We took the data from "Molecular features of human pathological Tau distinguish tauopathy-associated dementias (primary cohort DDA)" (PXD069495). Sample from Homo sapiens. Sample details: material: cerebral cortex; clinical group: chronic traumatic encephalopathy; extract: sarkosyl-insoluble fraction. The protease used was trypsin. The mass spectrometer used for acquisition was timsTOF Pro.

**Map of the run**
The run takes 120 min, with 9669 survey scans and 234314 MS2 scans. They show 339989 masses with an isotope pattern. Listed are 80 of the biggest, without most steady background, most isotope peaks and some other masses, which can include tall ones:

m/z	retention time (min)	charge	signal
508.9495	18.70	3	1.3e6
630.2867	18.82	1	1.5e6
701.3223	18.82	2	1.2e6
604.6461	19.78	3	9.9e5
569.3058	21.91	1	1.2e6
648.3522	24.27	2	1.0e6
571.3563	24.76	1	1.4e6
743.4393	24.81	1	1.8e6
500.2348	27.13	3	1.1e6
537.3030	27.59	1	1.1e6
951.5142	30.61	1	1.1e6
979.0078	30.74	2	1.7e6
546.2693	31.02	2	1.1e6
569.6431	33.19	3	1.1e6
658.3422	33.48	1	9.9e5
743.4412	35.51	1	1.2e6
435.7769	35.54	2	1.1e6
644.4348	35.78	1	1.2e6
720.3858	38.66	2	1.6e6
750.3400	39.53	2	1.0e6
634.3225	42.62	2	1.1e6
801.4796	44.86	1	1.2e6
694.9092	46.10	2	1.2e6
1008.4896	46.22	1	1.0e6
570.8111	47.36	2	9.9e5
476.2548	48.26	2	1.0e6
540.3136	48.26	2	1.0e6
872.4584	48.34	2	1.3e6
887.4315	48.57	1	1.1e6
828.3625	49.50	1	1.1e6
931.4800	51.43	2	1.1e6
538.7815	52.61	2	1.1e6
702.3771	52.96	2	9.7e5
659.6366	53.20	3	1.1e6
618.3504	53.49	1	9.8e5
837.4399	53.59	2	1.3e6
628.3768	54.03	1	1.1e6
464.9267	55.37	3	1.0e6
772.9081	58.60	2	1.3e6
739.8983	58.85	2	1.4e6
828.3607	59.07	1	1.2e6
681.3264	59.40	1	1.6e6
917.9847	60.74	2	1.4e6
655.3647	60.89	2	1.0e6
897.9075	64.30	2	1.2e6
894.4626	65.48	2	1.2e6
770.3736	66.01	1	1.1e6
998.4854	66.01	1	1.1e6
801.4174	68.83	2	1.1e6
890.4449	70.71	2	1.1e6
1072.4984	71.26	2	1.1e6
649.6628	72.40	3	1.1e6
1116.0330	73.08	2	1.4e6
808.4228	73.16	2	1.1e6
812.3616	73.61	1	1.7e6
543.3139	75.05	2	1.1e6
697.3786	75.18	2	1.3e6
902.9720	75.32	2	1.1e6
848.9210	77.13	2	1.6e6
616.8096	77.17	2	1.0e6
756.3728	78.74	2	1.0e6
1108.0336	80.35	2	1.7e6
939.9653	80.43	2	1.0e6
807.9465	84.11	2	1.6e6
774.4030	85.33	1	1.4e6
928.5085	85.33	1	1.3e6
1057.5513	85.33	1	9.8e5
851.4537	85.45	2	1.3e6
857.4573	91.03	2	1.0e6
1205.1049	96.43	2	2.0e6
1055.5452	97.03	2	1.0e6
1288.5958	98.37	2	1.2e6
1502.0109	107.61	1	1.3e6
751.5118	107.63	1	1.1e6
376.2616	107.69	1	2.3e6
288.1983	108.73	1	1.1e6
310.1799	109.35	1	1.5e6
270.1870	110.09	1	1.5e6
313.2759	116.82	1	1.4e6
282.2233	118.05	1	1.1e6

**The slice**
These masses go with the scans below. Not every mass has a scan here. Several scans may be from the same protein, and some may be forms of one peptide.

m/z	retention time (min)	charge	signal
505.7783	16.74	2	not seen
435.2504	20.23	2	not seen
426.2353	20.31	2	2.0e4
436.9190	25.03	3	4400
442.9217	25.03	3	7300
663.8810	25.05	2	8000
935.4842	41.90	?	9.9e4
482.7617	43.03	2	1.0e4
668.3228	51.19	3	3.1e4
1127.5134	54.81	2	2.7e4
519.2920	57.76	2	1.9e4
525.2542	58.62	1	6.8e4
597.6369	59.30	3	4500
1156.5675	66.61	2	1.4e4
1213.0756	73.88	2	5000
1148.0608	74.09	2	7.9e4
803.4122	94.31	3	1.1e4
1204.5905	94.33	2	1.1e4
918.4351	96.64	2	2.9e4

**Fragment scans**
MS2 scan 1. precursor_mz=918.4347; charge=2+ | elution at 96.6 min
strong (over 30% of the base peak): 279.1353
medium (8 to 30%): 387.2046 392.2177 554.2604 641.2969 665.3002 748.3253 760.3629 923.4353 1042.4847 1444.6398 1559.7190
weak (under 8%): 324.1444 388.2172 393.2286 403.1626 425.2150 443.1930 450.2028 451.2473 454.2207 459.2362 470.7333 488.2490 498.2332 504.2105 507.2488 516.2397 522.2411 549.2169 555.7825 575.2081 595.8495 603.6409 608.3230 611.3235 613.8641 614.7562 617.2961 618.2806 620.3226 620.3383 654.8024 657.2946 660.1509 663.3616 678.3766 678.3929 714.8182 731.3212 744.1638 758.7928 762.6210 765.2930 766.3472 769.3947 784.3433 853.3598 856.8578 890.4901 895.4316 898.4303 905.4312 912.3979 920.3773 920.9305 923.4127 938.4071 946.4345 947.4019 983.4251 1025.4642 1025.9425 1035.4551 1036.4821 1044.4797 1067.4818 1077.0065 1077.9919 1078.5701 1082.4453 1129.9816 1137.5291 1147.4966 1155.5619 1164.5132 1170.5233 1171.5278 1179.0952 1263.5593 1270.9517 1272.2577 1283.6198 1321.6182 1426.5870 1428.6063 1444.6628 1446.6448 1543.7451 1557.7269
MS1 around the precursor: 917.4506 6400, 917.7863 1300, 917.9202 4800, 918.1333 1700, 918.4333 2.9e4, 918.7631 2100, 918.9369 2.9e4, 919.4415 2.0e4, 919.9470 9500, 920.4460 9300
Peptide: IWSEPFYQETYLPY
Estimated probability: 85%
Close rivals: none
Protein: DNA-dependent protein kinase catalytic subunit (PRKDC, P78527)
Ions assigned: y2 = 279.14; b3 = 387.20; y3 = 392.22; int WSE = 403.16; a4 = 488.25; b4-H2O = 498.23; int ETYL = 507.25; b4 = 516.24; b6 = 760.36; y7-H2O = 895.43; b7-H2O = 905.43; b7 = 923.44; b10-H2O = 1263.56; b11 = 1444.64; b12 = 1557.73

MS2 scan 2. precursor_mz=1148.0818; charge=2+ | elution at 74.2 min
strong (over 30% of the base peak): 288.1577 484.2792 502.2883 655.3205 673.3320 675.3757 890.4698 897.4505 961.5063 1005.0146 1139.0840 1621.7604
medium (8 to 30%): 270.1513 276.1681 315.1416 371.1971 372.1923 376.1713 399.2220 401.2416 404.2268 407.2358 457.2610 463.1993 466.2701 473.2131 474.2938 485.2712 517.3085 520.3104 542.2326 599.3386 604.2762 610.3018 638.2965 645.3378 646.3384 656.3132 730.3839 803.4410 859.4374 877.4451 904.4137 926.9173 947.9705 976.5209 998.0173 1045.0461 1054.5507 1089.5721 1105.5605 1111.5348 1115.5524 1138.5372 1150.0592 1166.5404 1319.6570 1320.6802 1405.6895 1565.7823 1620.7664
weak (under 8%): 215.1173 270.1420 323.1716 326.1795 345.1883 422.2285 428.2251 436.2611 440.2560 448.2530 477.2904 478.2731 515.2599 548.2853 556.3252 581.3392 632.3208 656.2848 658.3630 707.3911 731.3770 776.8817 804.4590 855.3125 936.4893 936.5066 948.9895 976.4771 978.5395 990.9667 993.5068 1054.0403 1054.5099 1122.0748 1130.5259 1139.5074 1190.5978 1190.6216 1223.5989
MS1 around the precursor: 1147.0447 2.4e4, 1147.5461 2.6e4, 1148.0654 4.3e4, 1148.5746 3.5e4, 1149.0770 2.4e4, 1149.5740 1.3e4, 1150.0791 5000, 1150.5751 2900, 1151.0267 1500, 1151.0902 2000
Peptide: STVLTPMFVETQASQGTLQTR
Estimated probability: 99%
Close rivals: none
Protein: DNA-dependent protein kinase catalytic subunit (PRKDC, P78527)
Ions assigned: b3-H2O = 270.14; y2 = 276.17; b3 = 288.16; int PMF = 376.17; b4 = 401.24; y3 = 404.23; a5 = 474.29; b5-H2O = 484.28; b5 = 502.29; y4 = 517.31; b6-H2O = 581.34; b6 = 599.34; int PMFVE = 604.28; y6-NH3 = 658.36; y6 = 675.38; b7 = 730.38; y7 = 803.44; b8-H2O = 859.44; b8 = 877.45; y8 = 890.47; y16++ = 897.45; y17++ = 947.97; y9 = 961.51; b9 = 976.52; y19-H2O++ = 1045.05; y19++ = 1054.04; y19++ isotope = 1054.55; y10 = 1089.57; b10 = 1105.56; parent-H2O++ = 1139.08; y11 = 1190.62; y12 = 1319.66; b13 = 1405.69; y14 = 1565.78; b15 = 1620.77

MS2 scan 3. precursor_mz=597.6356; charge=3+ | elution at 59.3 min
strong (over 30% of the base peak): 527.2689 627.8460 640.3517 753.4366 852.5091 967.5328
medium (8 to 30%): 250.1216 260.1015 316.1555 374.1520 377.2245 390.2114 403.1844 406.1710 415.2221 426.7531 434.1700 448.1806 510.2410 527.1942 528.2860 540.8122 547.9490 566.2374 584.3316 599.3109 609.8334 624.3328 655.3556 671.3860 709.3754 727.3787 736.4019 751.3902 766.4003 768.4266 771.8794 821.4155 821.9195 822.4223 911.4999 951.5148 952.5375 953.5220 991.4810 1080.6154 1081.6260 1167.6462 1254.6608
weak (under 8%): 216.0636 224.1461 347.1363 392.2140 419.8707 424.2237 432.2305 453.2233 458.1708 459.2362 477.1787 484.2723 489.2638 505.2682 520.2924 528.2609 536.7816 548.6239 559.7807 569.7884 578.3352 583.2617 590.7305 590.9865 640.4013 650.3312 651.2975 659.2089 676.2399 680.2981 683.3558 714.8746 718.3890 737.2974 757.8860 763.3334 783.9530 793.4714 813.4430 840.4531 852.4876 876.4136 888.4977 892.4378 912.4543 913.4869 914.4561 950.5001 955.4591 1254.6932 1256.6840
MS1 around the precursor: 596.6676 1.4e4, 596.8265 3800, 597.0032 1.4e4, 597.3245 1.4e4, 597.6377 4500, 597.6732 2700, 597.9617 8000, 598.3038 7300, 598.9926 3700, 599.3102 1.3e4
Peptide: MQNYSSIDVLLHQSR
Estimated probability: 99%
Close rivals: none
Protein: DNA-dependent protein kinase catalytic subunit (PRKDC, P78527)
Ions assigned: b2 = 260.10; b3 = 374.15; y6++ = 377.22; y3 = 390.21; int SSID = 403.18; int QNY = 406.17; int SIDV = 415.22; y7++ = 426.75; y8++ = 484.27; y4-NH3 = 510.24; y4 = 527.27; y9++ = 540.81; y10++ = 584.33; y11++ = 627.85; y5 = 640.35; y12++ = 709.38; y6-NH3 = 736.40; y6 = 753.44; y13-NH3++ = 757.89; y13++ = 766.40; y14-H2O++ = 821.42; y14-NH3++ = 821.92; y14-NH3++ isotope = 822.42; y7 = 852.51; y8-NH3 = 950.50; y8 = 967.53; y9 = 1080.62; y9 isotope = 1081.63; y10 = 1167.65; y11 = 1254.69

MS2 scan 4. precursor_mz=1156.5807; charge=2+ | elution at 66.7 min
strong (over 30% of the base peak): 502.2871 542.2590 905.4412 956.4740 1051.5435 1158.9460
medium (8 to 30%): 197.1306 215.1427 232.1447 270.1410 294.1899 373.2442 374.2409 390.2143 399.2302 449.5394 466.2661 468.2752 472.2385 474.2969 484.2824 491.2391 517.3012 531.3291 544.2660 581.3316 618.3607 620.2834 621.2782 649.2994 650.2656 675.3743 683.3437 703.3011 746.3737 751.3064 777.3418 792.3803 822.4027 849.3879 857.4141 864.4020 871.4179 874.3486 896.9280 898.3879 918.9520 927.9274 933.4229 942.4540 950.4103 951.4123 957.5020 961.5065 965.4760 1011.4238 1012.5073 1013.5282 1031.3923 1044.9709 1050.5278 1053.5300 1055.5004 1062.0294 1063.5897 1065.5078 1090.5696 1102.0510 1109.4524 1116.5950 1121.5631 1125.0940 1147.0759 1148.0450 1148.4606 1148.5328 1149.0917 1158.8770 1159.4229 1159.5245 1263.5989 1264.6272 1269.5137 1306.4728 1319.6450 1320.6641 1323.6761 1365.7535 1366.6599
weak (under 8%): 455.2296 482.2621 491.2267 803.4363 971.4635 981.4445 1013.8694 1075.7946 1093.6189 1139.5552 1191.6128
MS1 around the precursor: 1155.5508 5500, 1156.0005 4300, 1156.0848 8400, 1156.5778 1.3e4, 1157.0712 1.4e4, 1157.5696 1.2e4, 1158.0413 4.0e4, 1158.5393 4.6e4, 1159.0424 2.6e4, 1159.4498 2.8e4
Compared with scan 2, this peptide measures about 17.00 Da heavier. The peaks in common include that scan's b5, y4, y6, y7 and y9. Moved by the same mass, divided by the ion's charge: scan 2's y17++ to 956.47.
Peptide: STVLTPM[+15.9949]FVETQ[+0.9840]ASQGTLQTR
Estimated probability: 90%
Close rivals: none
Protein: DNA-dependent protein kinase catalytic subunit (PRKDC, P78527)
Ions assigned: b3-H2O = 270.14; a5 = 474.30; b5-H2O = 484.28; b5 = 502.29; y4 = 517.30; b6-H2O = 581.33; y5 = 618.36; y6 = 675.37; b7 = 746.37; y7 = 803.44; y15++ = 857.41; y16-H2O++ = 896.93; y17++ = 956.47; y9 = 961.51; y19-H2O++ = 1053.53; y10 = 1090.57; b10 = 1121.56; parent-NH3++ = 1148.05; y11 = 1191.61; y12 = 1320.66

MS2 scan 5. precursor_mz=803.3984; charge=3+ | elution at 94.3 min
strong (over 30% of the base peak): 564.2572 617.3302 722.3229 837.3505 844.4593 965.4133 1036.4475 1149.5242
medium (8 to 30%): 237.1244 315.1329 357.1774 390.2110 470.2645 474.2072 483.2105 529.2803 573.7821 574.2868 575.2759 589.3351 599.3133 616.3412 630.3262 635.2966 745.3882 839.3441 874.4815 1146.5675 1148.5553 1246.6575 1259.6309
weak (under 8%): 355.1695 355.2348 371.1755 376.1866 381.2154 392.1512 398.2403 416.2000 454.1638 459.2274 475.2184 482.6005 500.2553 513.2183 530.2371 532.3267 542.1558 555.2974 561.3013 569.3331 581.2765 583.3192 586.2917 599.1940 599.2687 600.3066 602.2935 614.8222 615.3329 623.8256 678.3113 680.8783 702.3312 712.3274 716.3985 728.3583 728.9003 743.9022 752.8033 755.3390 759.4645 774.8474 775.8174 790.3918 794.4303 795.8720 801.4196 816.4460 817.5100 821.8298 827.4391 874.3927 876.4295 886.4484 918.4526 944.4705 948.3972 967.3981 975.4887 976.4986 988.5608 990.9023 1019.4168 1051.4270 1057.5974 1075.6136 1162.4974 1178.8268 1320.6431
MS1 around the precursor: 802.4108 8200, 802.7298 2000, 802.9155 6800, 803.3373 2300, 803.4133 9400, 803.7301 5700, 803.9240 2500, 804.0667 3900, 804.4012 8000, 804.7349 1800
Peptide: VEQLFQVMNGILAQDSAC[+71.0371]SQR
Estimated probability: 99%
Close rivals: none
Protein: DNA-dependent protein kinase catalytic subunit (PRKDC, P78527)
Ions assigned: int AQD = 315.13; int GILA = 355.23; b3 = 357.18; y3 = 390.21; int NGIL = 398.24; int MNGI = 416.20; b4 = 470.26; y8-H2O++ = 474.21; y8++ = 483.21; y4 = 564.26; y10++ = 575.28; a5 = 589.34; b5-H2O = 599.31; b5-NH3 = 600.31; b5 = 617.33; y5 = 635.30; y6 = 722.32; b6-NH3 = 728.36; b6 = 745.39; b7-NH3 = 827.44; y7 = 837.35; b7 = 844.46; y8-NH3 = 948.40; y8 = 965.41; b8 = 975.49; y9-NH3 = 1019.42; y9 = 1036.45; b10 = 1146.57; y10 = 1149.52; b11 = 1259.63

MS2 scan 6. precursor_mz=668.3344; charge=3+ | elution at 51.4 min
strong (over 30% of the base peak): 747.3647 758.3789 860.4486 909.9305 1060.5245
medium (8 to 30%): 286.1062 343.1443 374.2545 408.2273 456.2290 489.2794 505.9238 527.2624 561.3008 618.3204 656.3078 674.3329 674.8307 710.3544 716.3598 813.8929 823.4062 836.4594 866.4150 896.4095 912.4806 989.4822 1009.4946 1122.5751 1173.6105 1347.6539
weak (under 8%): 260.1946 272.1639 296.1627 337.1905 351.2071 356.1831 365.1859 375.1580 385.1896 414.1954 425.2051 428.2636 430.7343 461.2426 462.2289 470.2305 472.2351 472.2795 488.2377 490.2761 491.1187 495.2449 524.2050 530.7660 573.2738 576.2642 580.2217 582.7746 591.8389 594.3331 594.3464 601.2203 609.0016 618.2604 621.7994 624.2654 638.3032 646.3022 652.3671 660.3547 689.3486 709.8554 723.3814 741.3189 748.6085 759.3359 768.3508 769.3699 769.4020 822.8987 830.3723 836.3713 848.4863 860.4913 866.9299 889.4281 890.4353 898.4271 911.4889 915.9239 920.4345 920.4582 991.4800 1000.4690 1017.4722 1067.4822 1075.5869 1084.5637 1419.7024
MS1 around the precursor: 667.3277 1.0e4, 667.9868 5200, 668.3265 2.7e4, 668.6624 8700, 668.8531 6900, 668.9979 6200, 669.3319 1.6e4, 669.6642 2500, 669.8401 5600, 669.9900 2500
Peptide: ALSSEPAC[+71.0371]LAEIEEDKAR
Estimated probability: 99%
Close rivals: none
Protein: DNA-dependent protein kinase catalytic subunit (PRKDC, P78527)
Ions assigned: b3 = 272.16; int PAC[+71.0371] = 343.14; y6-H2O++ = 365.19; y3 = 374.25; int PAC[+71.0371]L = 456.23; b5-H2O = 470.23; b5 = 488.24; y4 = 489.28; y8++ = 495.24; int PAC[+71.0371]LA = 527.26; y9++ = 530.77; y5 = 618.32; int PAC[+71.0371]LAE = 656.31; y11++ = 674.33; y12++ = 709.86; y6 = 747.36; y13++ = 758.38; y14-H2O++ = 813.89; y14++ = 822.90; b8 = 830.37; y7 = 860.45; y15++ = 866.42; y16++ = 909.93; y8 = 989.48; y9 = 1060.52; y10 = 1173.61; y11 = 1347.65

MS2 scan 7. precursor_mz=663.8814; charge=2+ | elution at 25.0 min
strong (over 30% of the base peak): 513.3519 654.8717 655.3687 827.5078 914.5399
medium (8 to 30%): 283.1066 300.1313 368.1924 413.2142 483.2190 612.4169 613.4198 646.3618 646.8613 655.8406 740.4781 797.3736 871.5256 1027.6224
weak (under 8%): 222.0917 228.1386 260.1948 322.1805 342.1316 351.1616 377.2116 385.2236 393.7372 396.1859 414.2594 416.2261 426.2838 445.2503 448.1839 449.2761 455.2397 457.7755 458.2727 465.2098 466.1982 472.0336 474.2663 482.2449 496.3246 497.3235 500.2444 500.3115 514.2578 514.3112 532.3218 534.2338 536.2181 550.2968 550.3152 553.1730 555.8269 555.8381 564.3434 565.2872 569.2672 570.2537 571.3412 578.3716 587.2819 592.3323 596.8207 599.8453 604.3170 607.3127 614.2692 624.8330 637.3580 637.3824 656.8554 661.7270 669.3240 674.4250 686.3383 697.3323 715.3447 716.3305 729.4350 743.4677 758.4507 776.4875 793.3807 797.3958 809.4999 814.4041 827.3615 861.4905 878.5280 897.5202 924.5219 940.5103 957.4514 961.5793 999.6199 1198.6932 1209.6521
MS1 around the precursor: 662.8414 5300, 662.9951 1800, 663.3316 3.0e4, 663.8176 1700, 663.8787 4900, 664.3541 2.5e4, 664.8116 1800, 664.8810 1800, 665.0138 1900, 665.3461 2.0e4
Peptide: QGNLSSQVPLKR
Estimated probability: 99%
Close rivals: none
Protein: DNA-dependent protein kinase catalytic subunit (PRKDC, P78527)
Ions assigned: b3-NH3 = 283.11; b3 = 300.13; b4-NH3 = 396.19; b4 = 413.21; y7++ = 414.26; y8++ = 457.78; b5-H2O = 482.24; b5-NH3 = 483.22; y4-NH3 = 496.32; b5 = 500.24; y4 = 513.35; y9++ = 514.31; b6-H2O = 569.27; b6-NH3 = 570.25; y10++ = 571.34; b6 = 587.28; y11++ = 599.85; y5 = 612.42; parent-H2O++ = 654.87; parent-NH3++ = 655.37; b7-H2O = 697.33; b7 = 715.34; y6 = 740.48; b8-NH3 = 797.37; y7-H2O = 809.50; b8 = 814.40; y7 = 827.51; y8-NH3 = 897.52; y8 = 914.54; y9 = 1027.62; y11 = 1198.69

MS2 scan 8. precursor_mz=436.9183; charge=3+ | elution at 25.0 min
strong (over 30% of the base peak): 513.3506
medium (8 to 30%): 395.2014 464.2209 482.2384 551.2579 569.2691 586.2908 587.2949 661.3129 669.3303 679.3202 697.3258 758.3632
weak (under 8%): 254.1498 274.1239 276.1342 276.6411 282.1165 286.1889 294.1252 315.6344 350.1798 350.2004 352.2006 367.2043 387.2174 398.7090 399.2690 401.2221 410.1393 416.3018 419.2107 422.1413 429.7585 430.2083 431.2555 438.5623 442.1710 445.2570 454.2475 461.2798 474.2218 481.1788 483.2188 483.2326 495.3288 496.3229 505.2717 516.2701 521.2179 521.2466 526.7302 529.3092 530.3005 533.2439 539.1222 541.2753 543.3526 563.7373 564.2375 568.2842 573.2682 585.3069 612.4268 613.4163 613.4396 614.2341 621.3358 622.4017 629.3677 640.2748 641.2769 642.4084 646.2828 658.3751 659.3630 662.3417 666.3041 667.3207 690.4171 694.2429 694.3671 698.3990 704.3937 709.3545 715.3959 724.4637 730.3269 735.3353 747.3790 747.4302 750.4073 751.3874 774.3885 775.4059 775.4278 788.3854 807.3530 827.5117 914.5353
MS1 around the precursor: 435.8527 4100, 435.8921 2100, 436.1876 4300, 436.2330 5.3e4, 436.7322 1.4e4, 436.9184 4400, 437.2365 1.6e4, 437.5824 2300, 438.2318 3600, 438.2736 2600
Peptide: no peptide assigned

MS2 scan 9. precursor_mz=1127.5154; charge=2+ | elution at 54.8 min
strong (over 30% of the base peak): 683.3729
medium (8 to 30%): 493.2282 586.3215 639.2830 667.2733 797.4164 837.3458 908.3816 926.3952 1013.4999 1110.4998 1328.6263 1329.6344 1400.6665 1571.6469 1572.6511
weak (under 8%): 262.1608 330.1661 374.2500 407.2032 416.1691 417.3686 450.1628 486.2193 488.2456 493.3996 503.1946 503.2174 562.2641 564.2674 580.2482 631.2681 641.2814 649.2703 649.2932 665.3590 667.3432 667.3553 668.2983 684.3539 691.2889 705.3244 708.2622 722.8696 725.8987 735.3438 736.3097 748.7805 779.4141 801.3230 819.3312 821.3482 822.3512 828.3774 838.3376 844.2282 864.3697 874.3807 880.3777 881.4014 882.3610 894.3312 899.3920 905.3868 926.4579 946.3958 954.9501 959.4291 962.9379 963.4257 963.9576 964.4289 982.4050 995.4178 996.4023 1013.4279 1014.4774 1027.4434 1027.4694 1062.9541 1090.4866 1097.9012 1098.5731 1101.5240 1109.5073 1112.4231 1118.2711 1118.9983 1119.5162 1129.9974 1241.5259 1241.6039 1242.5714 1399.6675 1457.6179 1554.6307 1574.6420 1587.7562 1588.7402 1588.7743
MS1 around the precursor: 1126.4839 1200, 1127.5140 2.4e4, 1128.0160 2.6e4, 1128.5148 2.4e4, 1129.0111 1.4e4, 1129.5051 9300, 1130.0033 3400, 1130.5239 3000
Peptide: SLEYC[+71.0371]STASIDSENPPDLNK
Estimated probability: 99%
Close rivals: none
Protein: DNA-dependent protein kinase catalytic subunit (PRKDC, P78527)
Ions assigned: b3 = 330.17; b4 = 493.23; int LEYC[+71.0371] = 580.25; y5 = 586.32; a5 = 639.28; b5-H2O = 649.27; y6-H2O = 665.36; b5 = 667.27; y6 = 683.37; b6-H2O = 736.31; y7-H2O = 779.41; y7 = 797.42; b7-H2O = 837.35; y16++ = 881.40; b8-H2O = 908.38; b8 = 926.40; y8 = 926.46; y17++ = 962.94; b9-H2O = 995.42; b9 = 1013.43; y9 = 1013.50; y18++ = 1027.44; y10-H2O = 1110.50; parent-NH3++ = 1119.00; b11 = 1241.53; y11 = 1241.60; y12 = 1328.63; y12 isotope = 1329.63; y13 = 1399.67; b13 = 1457.62; b14-NH3 = 1554.63; b14 = 1571.65; b14 isotope = 1572.65; y15 = 1587.76

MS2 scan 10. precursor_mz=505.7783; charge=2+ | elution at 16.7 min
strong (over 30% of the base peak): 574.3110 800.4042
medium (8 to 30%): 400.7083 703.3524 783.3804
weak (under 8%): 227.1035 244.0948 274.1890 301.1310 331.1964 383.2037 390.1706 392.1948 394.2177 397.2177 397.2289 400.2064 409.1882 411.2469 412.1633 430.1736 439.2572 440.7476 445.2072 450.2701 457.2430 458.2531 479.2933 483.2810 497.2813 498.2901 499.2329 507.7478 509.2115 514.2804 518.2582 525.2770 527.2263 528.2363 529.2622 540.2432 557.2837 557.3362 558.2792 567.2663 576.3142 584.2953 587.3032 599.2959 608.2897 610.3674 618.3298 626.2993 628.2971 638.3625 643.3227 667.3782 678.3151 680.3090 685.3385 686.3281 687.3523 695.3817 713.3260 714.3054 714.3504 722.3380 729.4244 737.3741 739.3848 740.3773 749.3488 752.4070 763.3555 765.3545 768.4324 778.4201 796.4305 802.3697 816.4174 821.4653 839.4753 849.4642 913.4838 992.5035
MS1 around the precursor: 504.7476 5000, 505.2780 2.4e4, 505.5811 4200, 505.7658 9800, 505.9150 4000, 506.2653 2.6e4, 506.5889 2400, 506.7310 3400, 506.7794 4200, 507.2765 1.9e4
Peptide: PLPEYHVR
Estimated probability: 99%
Close rivals: none
Protein: DNA-dependent protein kinase catalytic subunit (PRKDC, P78527)
Ions assigned: int PE = 227.10; y2 = 274.19; int YH = 301.13; y6-NH3++ = 392.19; y3-NH3 = 394.22; y6++ = 400.71; y3 = 411.25; int EYH-H2O = 412.16; int EYH = 430.17; y7++ = 457.24; int PEYH = 527.23; y4-NH3 = 557.28; y4 = 574.31; y5-H2O = 685.34; y5-NH3 = 686.33; y5 = 703.35; b6 = 737.37; y6-NH3 = 783.38; y6 = 800.40; y7 = 913.48

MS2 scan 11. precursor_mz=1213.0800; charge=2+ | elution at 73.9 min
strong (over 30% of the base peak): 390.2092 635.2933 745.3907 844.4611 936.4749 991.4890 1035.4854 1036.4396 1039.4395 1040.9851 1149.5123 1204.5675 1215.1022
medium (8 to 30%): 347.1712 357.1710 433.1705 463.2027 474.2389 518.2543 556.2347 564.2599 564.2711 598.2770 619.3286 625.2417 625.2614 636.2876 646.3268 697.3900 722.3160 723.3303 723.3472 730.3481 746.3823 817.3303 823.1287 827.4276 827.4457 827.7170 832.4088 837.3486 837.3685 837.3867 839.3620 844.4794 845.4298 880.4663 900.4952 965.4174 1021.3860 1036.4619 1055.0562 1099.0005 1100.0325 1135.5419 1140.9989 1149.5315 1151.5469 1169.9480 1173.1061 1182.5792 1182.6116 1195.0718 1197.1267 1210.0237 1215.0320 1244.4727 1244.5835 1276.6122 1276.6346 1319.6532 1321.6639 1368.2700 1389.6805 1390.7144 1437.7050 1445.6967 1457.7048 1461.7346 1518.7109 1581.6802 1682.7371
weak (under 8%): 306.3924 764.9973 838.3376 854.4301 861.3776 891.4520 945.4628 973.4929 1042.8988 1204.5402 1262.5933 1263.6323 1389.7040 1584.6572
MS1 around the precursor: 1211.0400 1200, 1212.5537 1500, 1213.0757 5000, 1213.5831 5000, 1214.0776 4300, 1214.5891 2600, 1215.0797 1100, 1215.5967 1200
Relative to scan 5, the neutral mass is about 16.97 Da heavier. Shared peaks include scan 5's y3, y4, y5, y6, y7, y8, y9 and y10.
Peptide: VEQLFQVM[+15.9949]N[+0.9840]GILAQDSAC[+71.0371]SQR
Estimated probability: 99%
Close rivals: none
Protein: DNA-dependent protein kinase catalytic subunit (PRKDC, P78527)
Ions assigned: b3 = 357.17; y3 = 390.21; y4 = 564.26; y5 = 635.29; y6 = 722.32; b6 = 745.39; b7-NH3 = 827.43; y7 = 837.35; b7 = 844.46; y8 = 965.42; b8-H2O = 973.49; b8 = 991.49; y9 = 1036.44; y19++ = 1099.00; y10 = 1149.53; parent-NH3++ = 1204.57; y11-H2O = 1244.58; y11 = 1262.59; b11 = 1276.63; y12 = 1319.65; b12 = 1389.70; y14 = 1581.68

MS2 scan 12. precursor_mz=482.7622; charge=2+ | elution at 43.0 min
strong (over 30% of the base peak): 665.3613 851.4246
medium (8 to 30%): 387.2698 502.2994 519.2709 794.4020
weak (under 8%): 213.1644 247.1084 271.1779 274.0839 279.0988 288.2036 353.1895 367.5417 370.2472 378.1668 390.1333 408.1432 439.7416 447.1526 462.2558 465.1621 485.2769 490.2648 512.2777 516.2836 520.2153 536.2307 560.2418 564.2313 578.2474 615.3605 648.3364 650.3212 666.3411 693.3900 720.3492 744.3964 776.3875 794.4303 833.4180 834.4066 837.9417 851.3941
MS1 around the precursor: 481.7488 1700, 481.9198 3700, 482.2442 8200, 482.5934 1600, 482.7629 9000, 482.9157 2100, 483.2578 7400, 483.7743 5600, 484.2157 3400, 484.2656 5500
Peptide: IGEYDVLR
Estimated probability: 99%
Close rivals: none
Protein: DNA-dependent protein kinase catalytic subunit (PRKDC, P78527)
Ions assigned: y2-NH3 = 271.18; int YD = 279.10; y2 = 288.20; y3-NH3 = 370.25; int YDV = 378.17; y3 = 387.27; int EYD = 408.14; int GEYD = 465.16; y4-NH3 = 485.28; y4 = 502.30; b5-H2O = 560.24; b5 = 578.25; y5-NH3 = 648.34; y5 = 665.36; y6-H2O = 776.39; y6 = 794.40; y7-H2O = 833.42; y7-NH3 = 834.41; y7 = 851.42

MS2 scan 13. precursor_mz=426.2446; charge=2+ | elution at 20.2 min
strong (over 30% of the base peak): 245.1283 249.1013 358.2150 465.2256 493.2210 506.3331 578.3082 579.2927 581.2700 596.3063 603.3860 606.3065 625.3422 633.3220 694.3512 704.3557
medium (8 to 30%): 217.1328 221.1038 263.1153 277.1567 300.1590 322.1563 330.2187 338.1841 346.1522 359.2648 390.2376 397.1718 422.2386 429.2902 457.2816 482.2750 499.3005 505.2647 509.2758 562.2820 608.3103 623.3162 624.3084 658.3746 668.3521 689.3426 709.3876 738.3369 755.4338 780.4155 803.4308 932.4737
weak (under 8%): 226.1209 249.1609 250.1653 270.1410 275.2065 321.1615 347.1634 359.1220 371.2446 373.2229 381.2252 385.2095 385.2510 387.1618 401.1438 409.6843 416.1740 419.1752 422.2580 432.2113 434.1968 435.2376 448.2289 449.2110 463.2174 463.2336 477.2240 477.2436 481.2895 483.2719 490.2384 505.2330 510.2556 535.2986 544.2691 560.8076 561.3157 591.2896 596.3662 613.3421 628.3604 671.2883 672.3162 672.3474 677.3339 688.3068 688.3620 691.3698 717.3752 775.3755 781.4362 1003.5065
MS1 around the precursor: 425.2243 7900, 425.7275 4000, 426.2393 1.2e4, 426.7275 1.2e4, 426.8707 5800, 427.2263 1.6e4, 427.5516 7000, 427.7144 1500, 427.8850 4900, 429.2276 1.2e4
Peptide: none found

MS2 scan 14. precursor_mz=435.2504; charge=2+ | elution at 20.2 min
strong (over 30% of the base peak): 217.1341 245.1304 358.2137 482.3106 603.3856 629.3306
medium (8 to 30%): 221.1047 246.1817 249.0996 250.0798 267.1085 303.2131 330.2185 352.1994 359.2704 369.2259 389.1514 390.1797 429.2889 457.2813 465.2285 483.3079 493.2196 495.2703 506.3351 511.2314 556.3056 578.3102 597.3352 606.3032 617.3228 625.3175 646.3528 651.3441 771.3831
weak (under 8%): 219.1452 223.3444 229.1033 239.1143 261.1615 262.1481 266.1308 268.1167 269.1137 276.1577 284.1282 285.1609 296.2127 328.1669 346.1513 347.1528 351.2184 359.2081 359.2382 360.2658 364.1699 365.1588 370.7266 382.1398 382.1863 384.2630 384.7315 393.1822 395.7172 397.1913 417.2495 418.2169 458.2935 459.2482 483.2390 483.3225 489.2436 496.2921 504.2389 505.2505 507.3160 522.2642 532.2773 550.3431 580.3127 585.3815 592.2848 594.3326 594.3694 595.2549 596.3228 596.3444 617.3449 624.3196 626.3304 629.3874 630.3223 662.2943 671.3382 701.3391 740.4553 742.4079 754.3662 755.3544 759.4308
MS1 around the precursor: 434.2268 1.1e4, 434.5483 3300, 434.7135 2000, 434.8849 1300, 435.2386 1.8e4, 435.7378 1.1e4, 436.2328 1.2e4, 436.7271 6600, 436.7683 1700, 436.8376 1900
Peptide: EHPFLVK
Estimated probability: 99%
Close rivals: none
Protein: DNA-dependent protein kinase catalytic subunit (PRKDC, P78527)
Ions assigned: a2 = 239.11; y2 = 246.18; b2-H2O = 249.10; b2 = 267.11; b3-H2O = 346.15; int PFL = 358.21; y3 = 359.27; y6++ = 370.73; int HPF = 382.19; int PFLV = 457.28; a4 = 483.24; b4-H2O = 493.22; int HPFL = 495.27; y4 = 506.34; b4 = 511.23; a5 = 596.32; y5 = 603.39; b5-H2O = 606.30; b5 = 624.32; y6 = 740.46

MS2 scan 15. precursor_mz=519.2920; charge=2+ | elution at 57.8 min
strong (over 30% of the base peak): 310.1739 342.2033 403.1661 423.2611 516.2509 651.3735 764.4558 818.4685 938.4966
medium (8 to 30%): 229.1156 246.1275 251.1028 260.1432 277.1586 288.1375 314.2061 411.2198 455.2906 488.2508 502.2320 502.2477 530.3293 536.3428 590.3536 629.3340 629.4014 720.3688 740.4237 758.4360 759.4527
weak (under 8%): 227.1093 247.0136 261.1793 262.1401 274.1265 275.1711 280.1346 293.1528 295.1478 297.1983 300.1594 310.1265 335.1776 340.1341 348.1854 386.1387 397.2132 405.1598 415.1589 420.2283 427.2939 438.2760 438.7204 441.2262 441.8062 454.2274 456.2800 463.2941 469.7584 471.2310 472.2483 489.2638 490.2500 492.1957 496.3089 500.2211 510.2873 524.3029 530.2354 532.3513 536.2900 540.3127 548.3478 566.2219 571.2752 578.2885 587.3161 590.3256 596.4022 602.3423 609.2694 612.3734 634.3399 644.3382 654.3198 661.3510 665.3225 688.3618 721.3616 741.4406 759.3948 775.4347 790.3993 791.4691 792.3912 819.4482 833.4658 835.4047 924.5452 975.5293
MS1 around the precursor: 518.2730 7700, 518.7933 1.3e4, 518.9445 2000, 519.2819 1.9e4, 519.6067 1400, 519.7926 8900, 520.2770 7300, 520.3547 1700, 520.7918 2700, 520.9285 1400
Peptide: VC[+71.0371]LDIIYK
Estimated probability: 99%
Close rivals: none
Protein: DNA-dependent protein kinase catalytic subunit (PRKDC, P78527)
Ions assigned: a2 = 246.13; b2 = 274.13; y2-NH3 = 293.15; y2 = 310.17; int LDI = 342.20; int C[+71.0371]LD = 403.17; y3 = 423.26; y7++ = 469.76; b4 = 502.23; parent-H2O++ = 510.29; int C[+71.0371]LDI = 516.25; y4 = 536.34; y5-NH3 = 634.34; y5 = 651.37; y6 = 764.46; y7 = 938.50

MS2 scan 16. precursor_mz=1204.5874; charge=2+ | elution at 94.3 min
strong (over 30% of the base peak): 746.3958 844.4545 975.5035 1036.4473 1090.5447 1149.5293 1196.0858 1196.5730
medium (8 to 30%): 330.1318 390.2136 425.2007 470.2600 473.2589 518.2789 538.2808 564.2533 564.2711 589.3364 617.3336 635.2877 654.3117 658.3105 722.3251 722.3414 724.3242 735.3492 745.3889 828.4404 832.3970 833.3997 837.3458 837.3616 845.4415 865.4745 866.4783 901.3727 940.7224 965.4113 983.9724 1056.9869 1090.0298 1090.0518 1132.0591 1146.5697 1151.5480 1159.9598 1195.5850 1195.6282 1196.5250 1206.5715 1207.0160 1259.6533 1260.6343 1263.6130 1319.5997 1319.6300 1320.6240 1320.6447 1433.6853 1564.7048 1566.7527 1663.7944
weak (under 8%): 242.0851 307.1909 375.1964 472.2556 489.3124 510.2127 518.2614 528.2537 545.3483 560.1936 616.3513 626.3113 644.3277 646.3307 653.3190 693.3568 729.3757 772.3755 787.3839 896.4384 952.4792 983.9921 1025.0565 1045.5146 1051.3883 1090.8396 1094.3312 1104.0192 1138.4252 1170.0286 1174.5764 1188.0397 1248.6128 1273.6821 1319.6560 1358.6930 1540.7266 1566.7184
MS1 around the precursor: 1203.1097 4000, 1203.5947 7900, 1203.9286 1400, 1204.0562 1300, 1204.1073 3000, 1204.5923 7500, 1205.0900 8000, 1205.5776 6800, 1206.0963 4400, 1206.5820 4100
Same neutral mass as scan 5, in a different charge state and at about the same time. Shared peaks include that scan's y3, y4, y5, y6, y7, y8, y9 and y10.
Peptide: VEQLFQVMNGILAQDSAC[+71.0371]SQR
Estimated probability: 99%
Close rivals: none
Protein: DNA-dependent protein kinase catalytic subunit (PRKDC, P78527)
Ions assigned: y3 = 390.21; b4 = 470.26; int EQLF = 518.26; y4 = 564.25; a5 = 589.34; b5 = 617.33; y5 = 635.29; y6 = 722.33; b6 = 745.39; y15++ = 832.40; y7 = 837.35; b7 = 844.45; y16++ = 896.44; y8 = 965.41; b8 = 975.50; y9 = 1036.45; y19++ = 1090.54; b10 = 1146.57; y10 = 1149.53; parent-H2O++ = 1195.59; parent-NH3++ = 1196.09; b11 = 1259.65; y12 = 1319.63; y12 isotope = 1320.62; y13 = 1433.69; y14 = 1564.70; y15 = 1663.79

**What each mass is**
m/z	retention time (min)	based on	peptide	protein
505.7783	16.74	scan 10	PLPEYHVR	PRKDC
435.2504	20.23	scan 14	EHPFLVK	PRKDC
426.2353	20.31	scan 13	unknown	-
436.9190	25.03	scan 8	unknown	-
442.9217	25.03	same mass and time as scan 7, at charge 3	QGNLSSQVPLKR	PRKDC
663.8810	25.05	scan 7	QGNLSSQVPLKR	PRKDC
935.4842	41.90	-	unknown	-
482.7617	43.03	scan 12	IGEYDVLR	PRKDC
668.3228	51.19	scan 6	ALSSEPAC[+71.0371]LAEIEEDKAR	PRKDC
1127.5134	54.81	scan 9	SLEYC[+71.0371]STASIDSENPPDLNK	PRKDC
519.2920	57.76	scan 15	VC[+71.0371]LDIIYK	PRKDC
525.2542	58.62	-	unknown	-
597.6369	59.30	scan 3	MQNYSSIDVLLHQSR	PRKDC
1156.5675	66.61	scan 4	STVLTPM[+15.9949]FVETQ[+0.9840]ASQGTLQTR	PRKDC
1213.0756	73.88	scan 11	VEQLFQVM[+15.9949]N[+0.9840]GILAQDSAC[+71.0371]SQR	PRKDC
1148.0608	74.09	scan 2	STVLTPMFVETQASQGTLQTR	PRKDC
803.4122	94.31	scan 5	VEQLFQVMNGILAQDSAC[+71.0371]SQR	PRKDC
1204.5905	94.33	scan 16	VEQLFQVMNGILAQDSAC[+71.0371]SQR	PRKDC
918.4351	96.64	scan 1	IWSEPFYQETYLPY	PRKDC

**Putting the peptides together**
- Scans 1, 2, 3, 4, 5, 6, 7, 9, 10, 11, 12, 14, 15 and 16: 11 peptides of DNA-dependent protein kinase catalytic subunit (PRKDC, P78527). These scans cover residues 2434-2441, 2599-2619, 2933-2940, 3010-3043, 3111-3125, 3148-3159, 3340-3357, 3711-3718, 3747-3753 and 3764-3784 of its 4128 residues.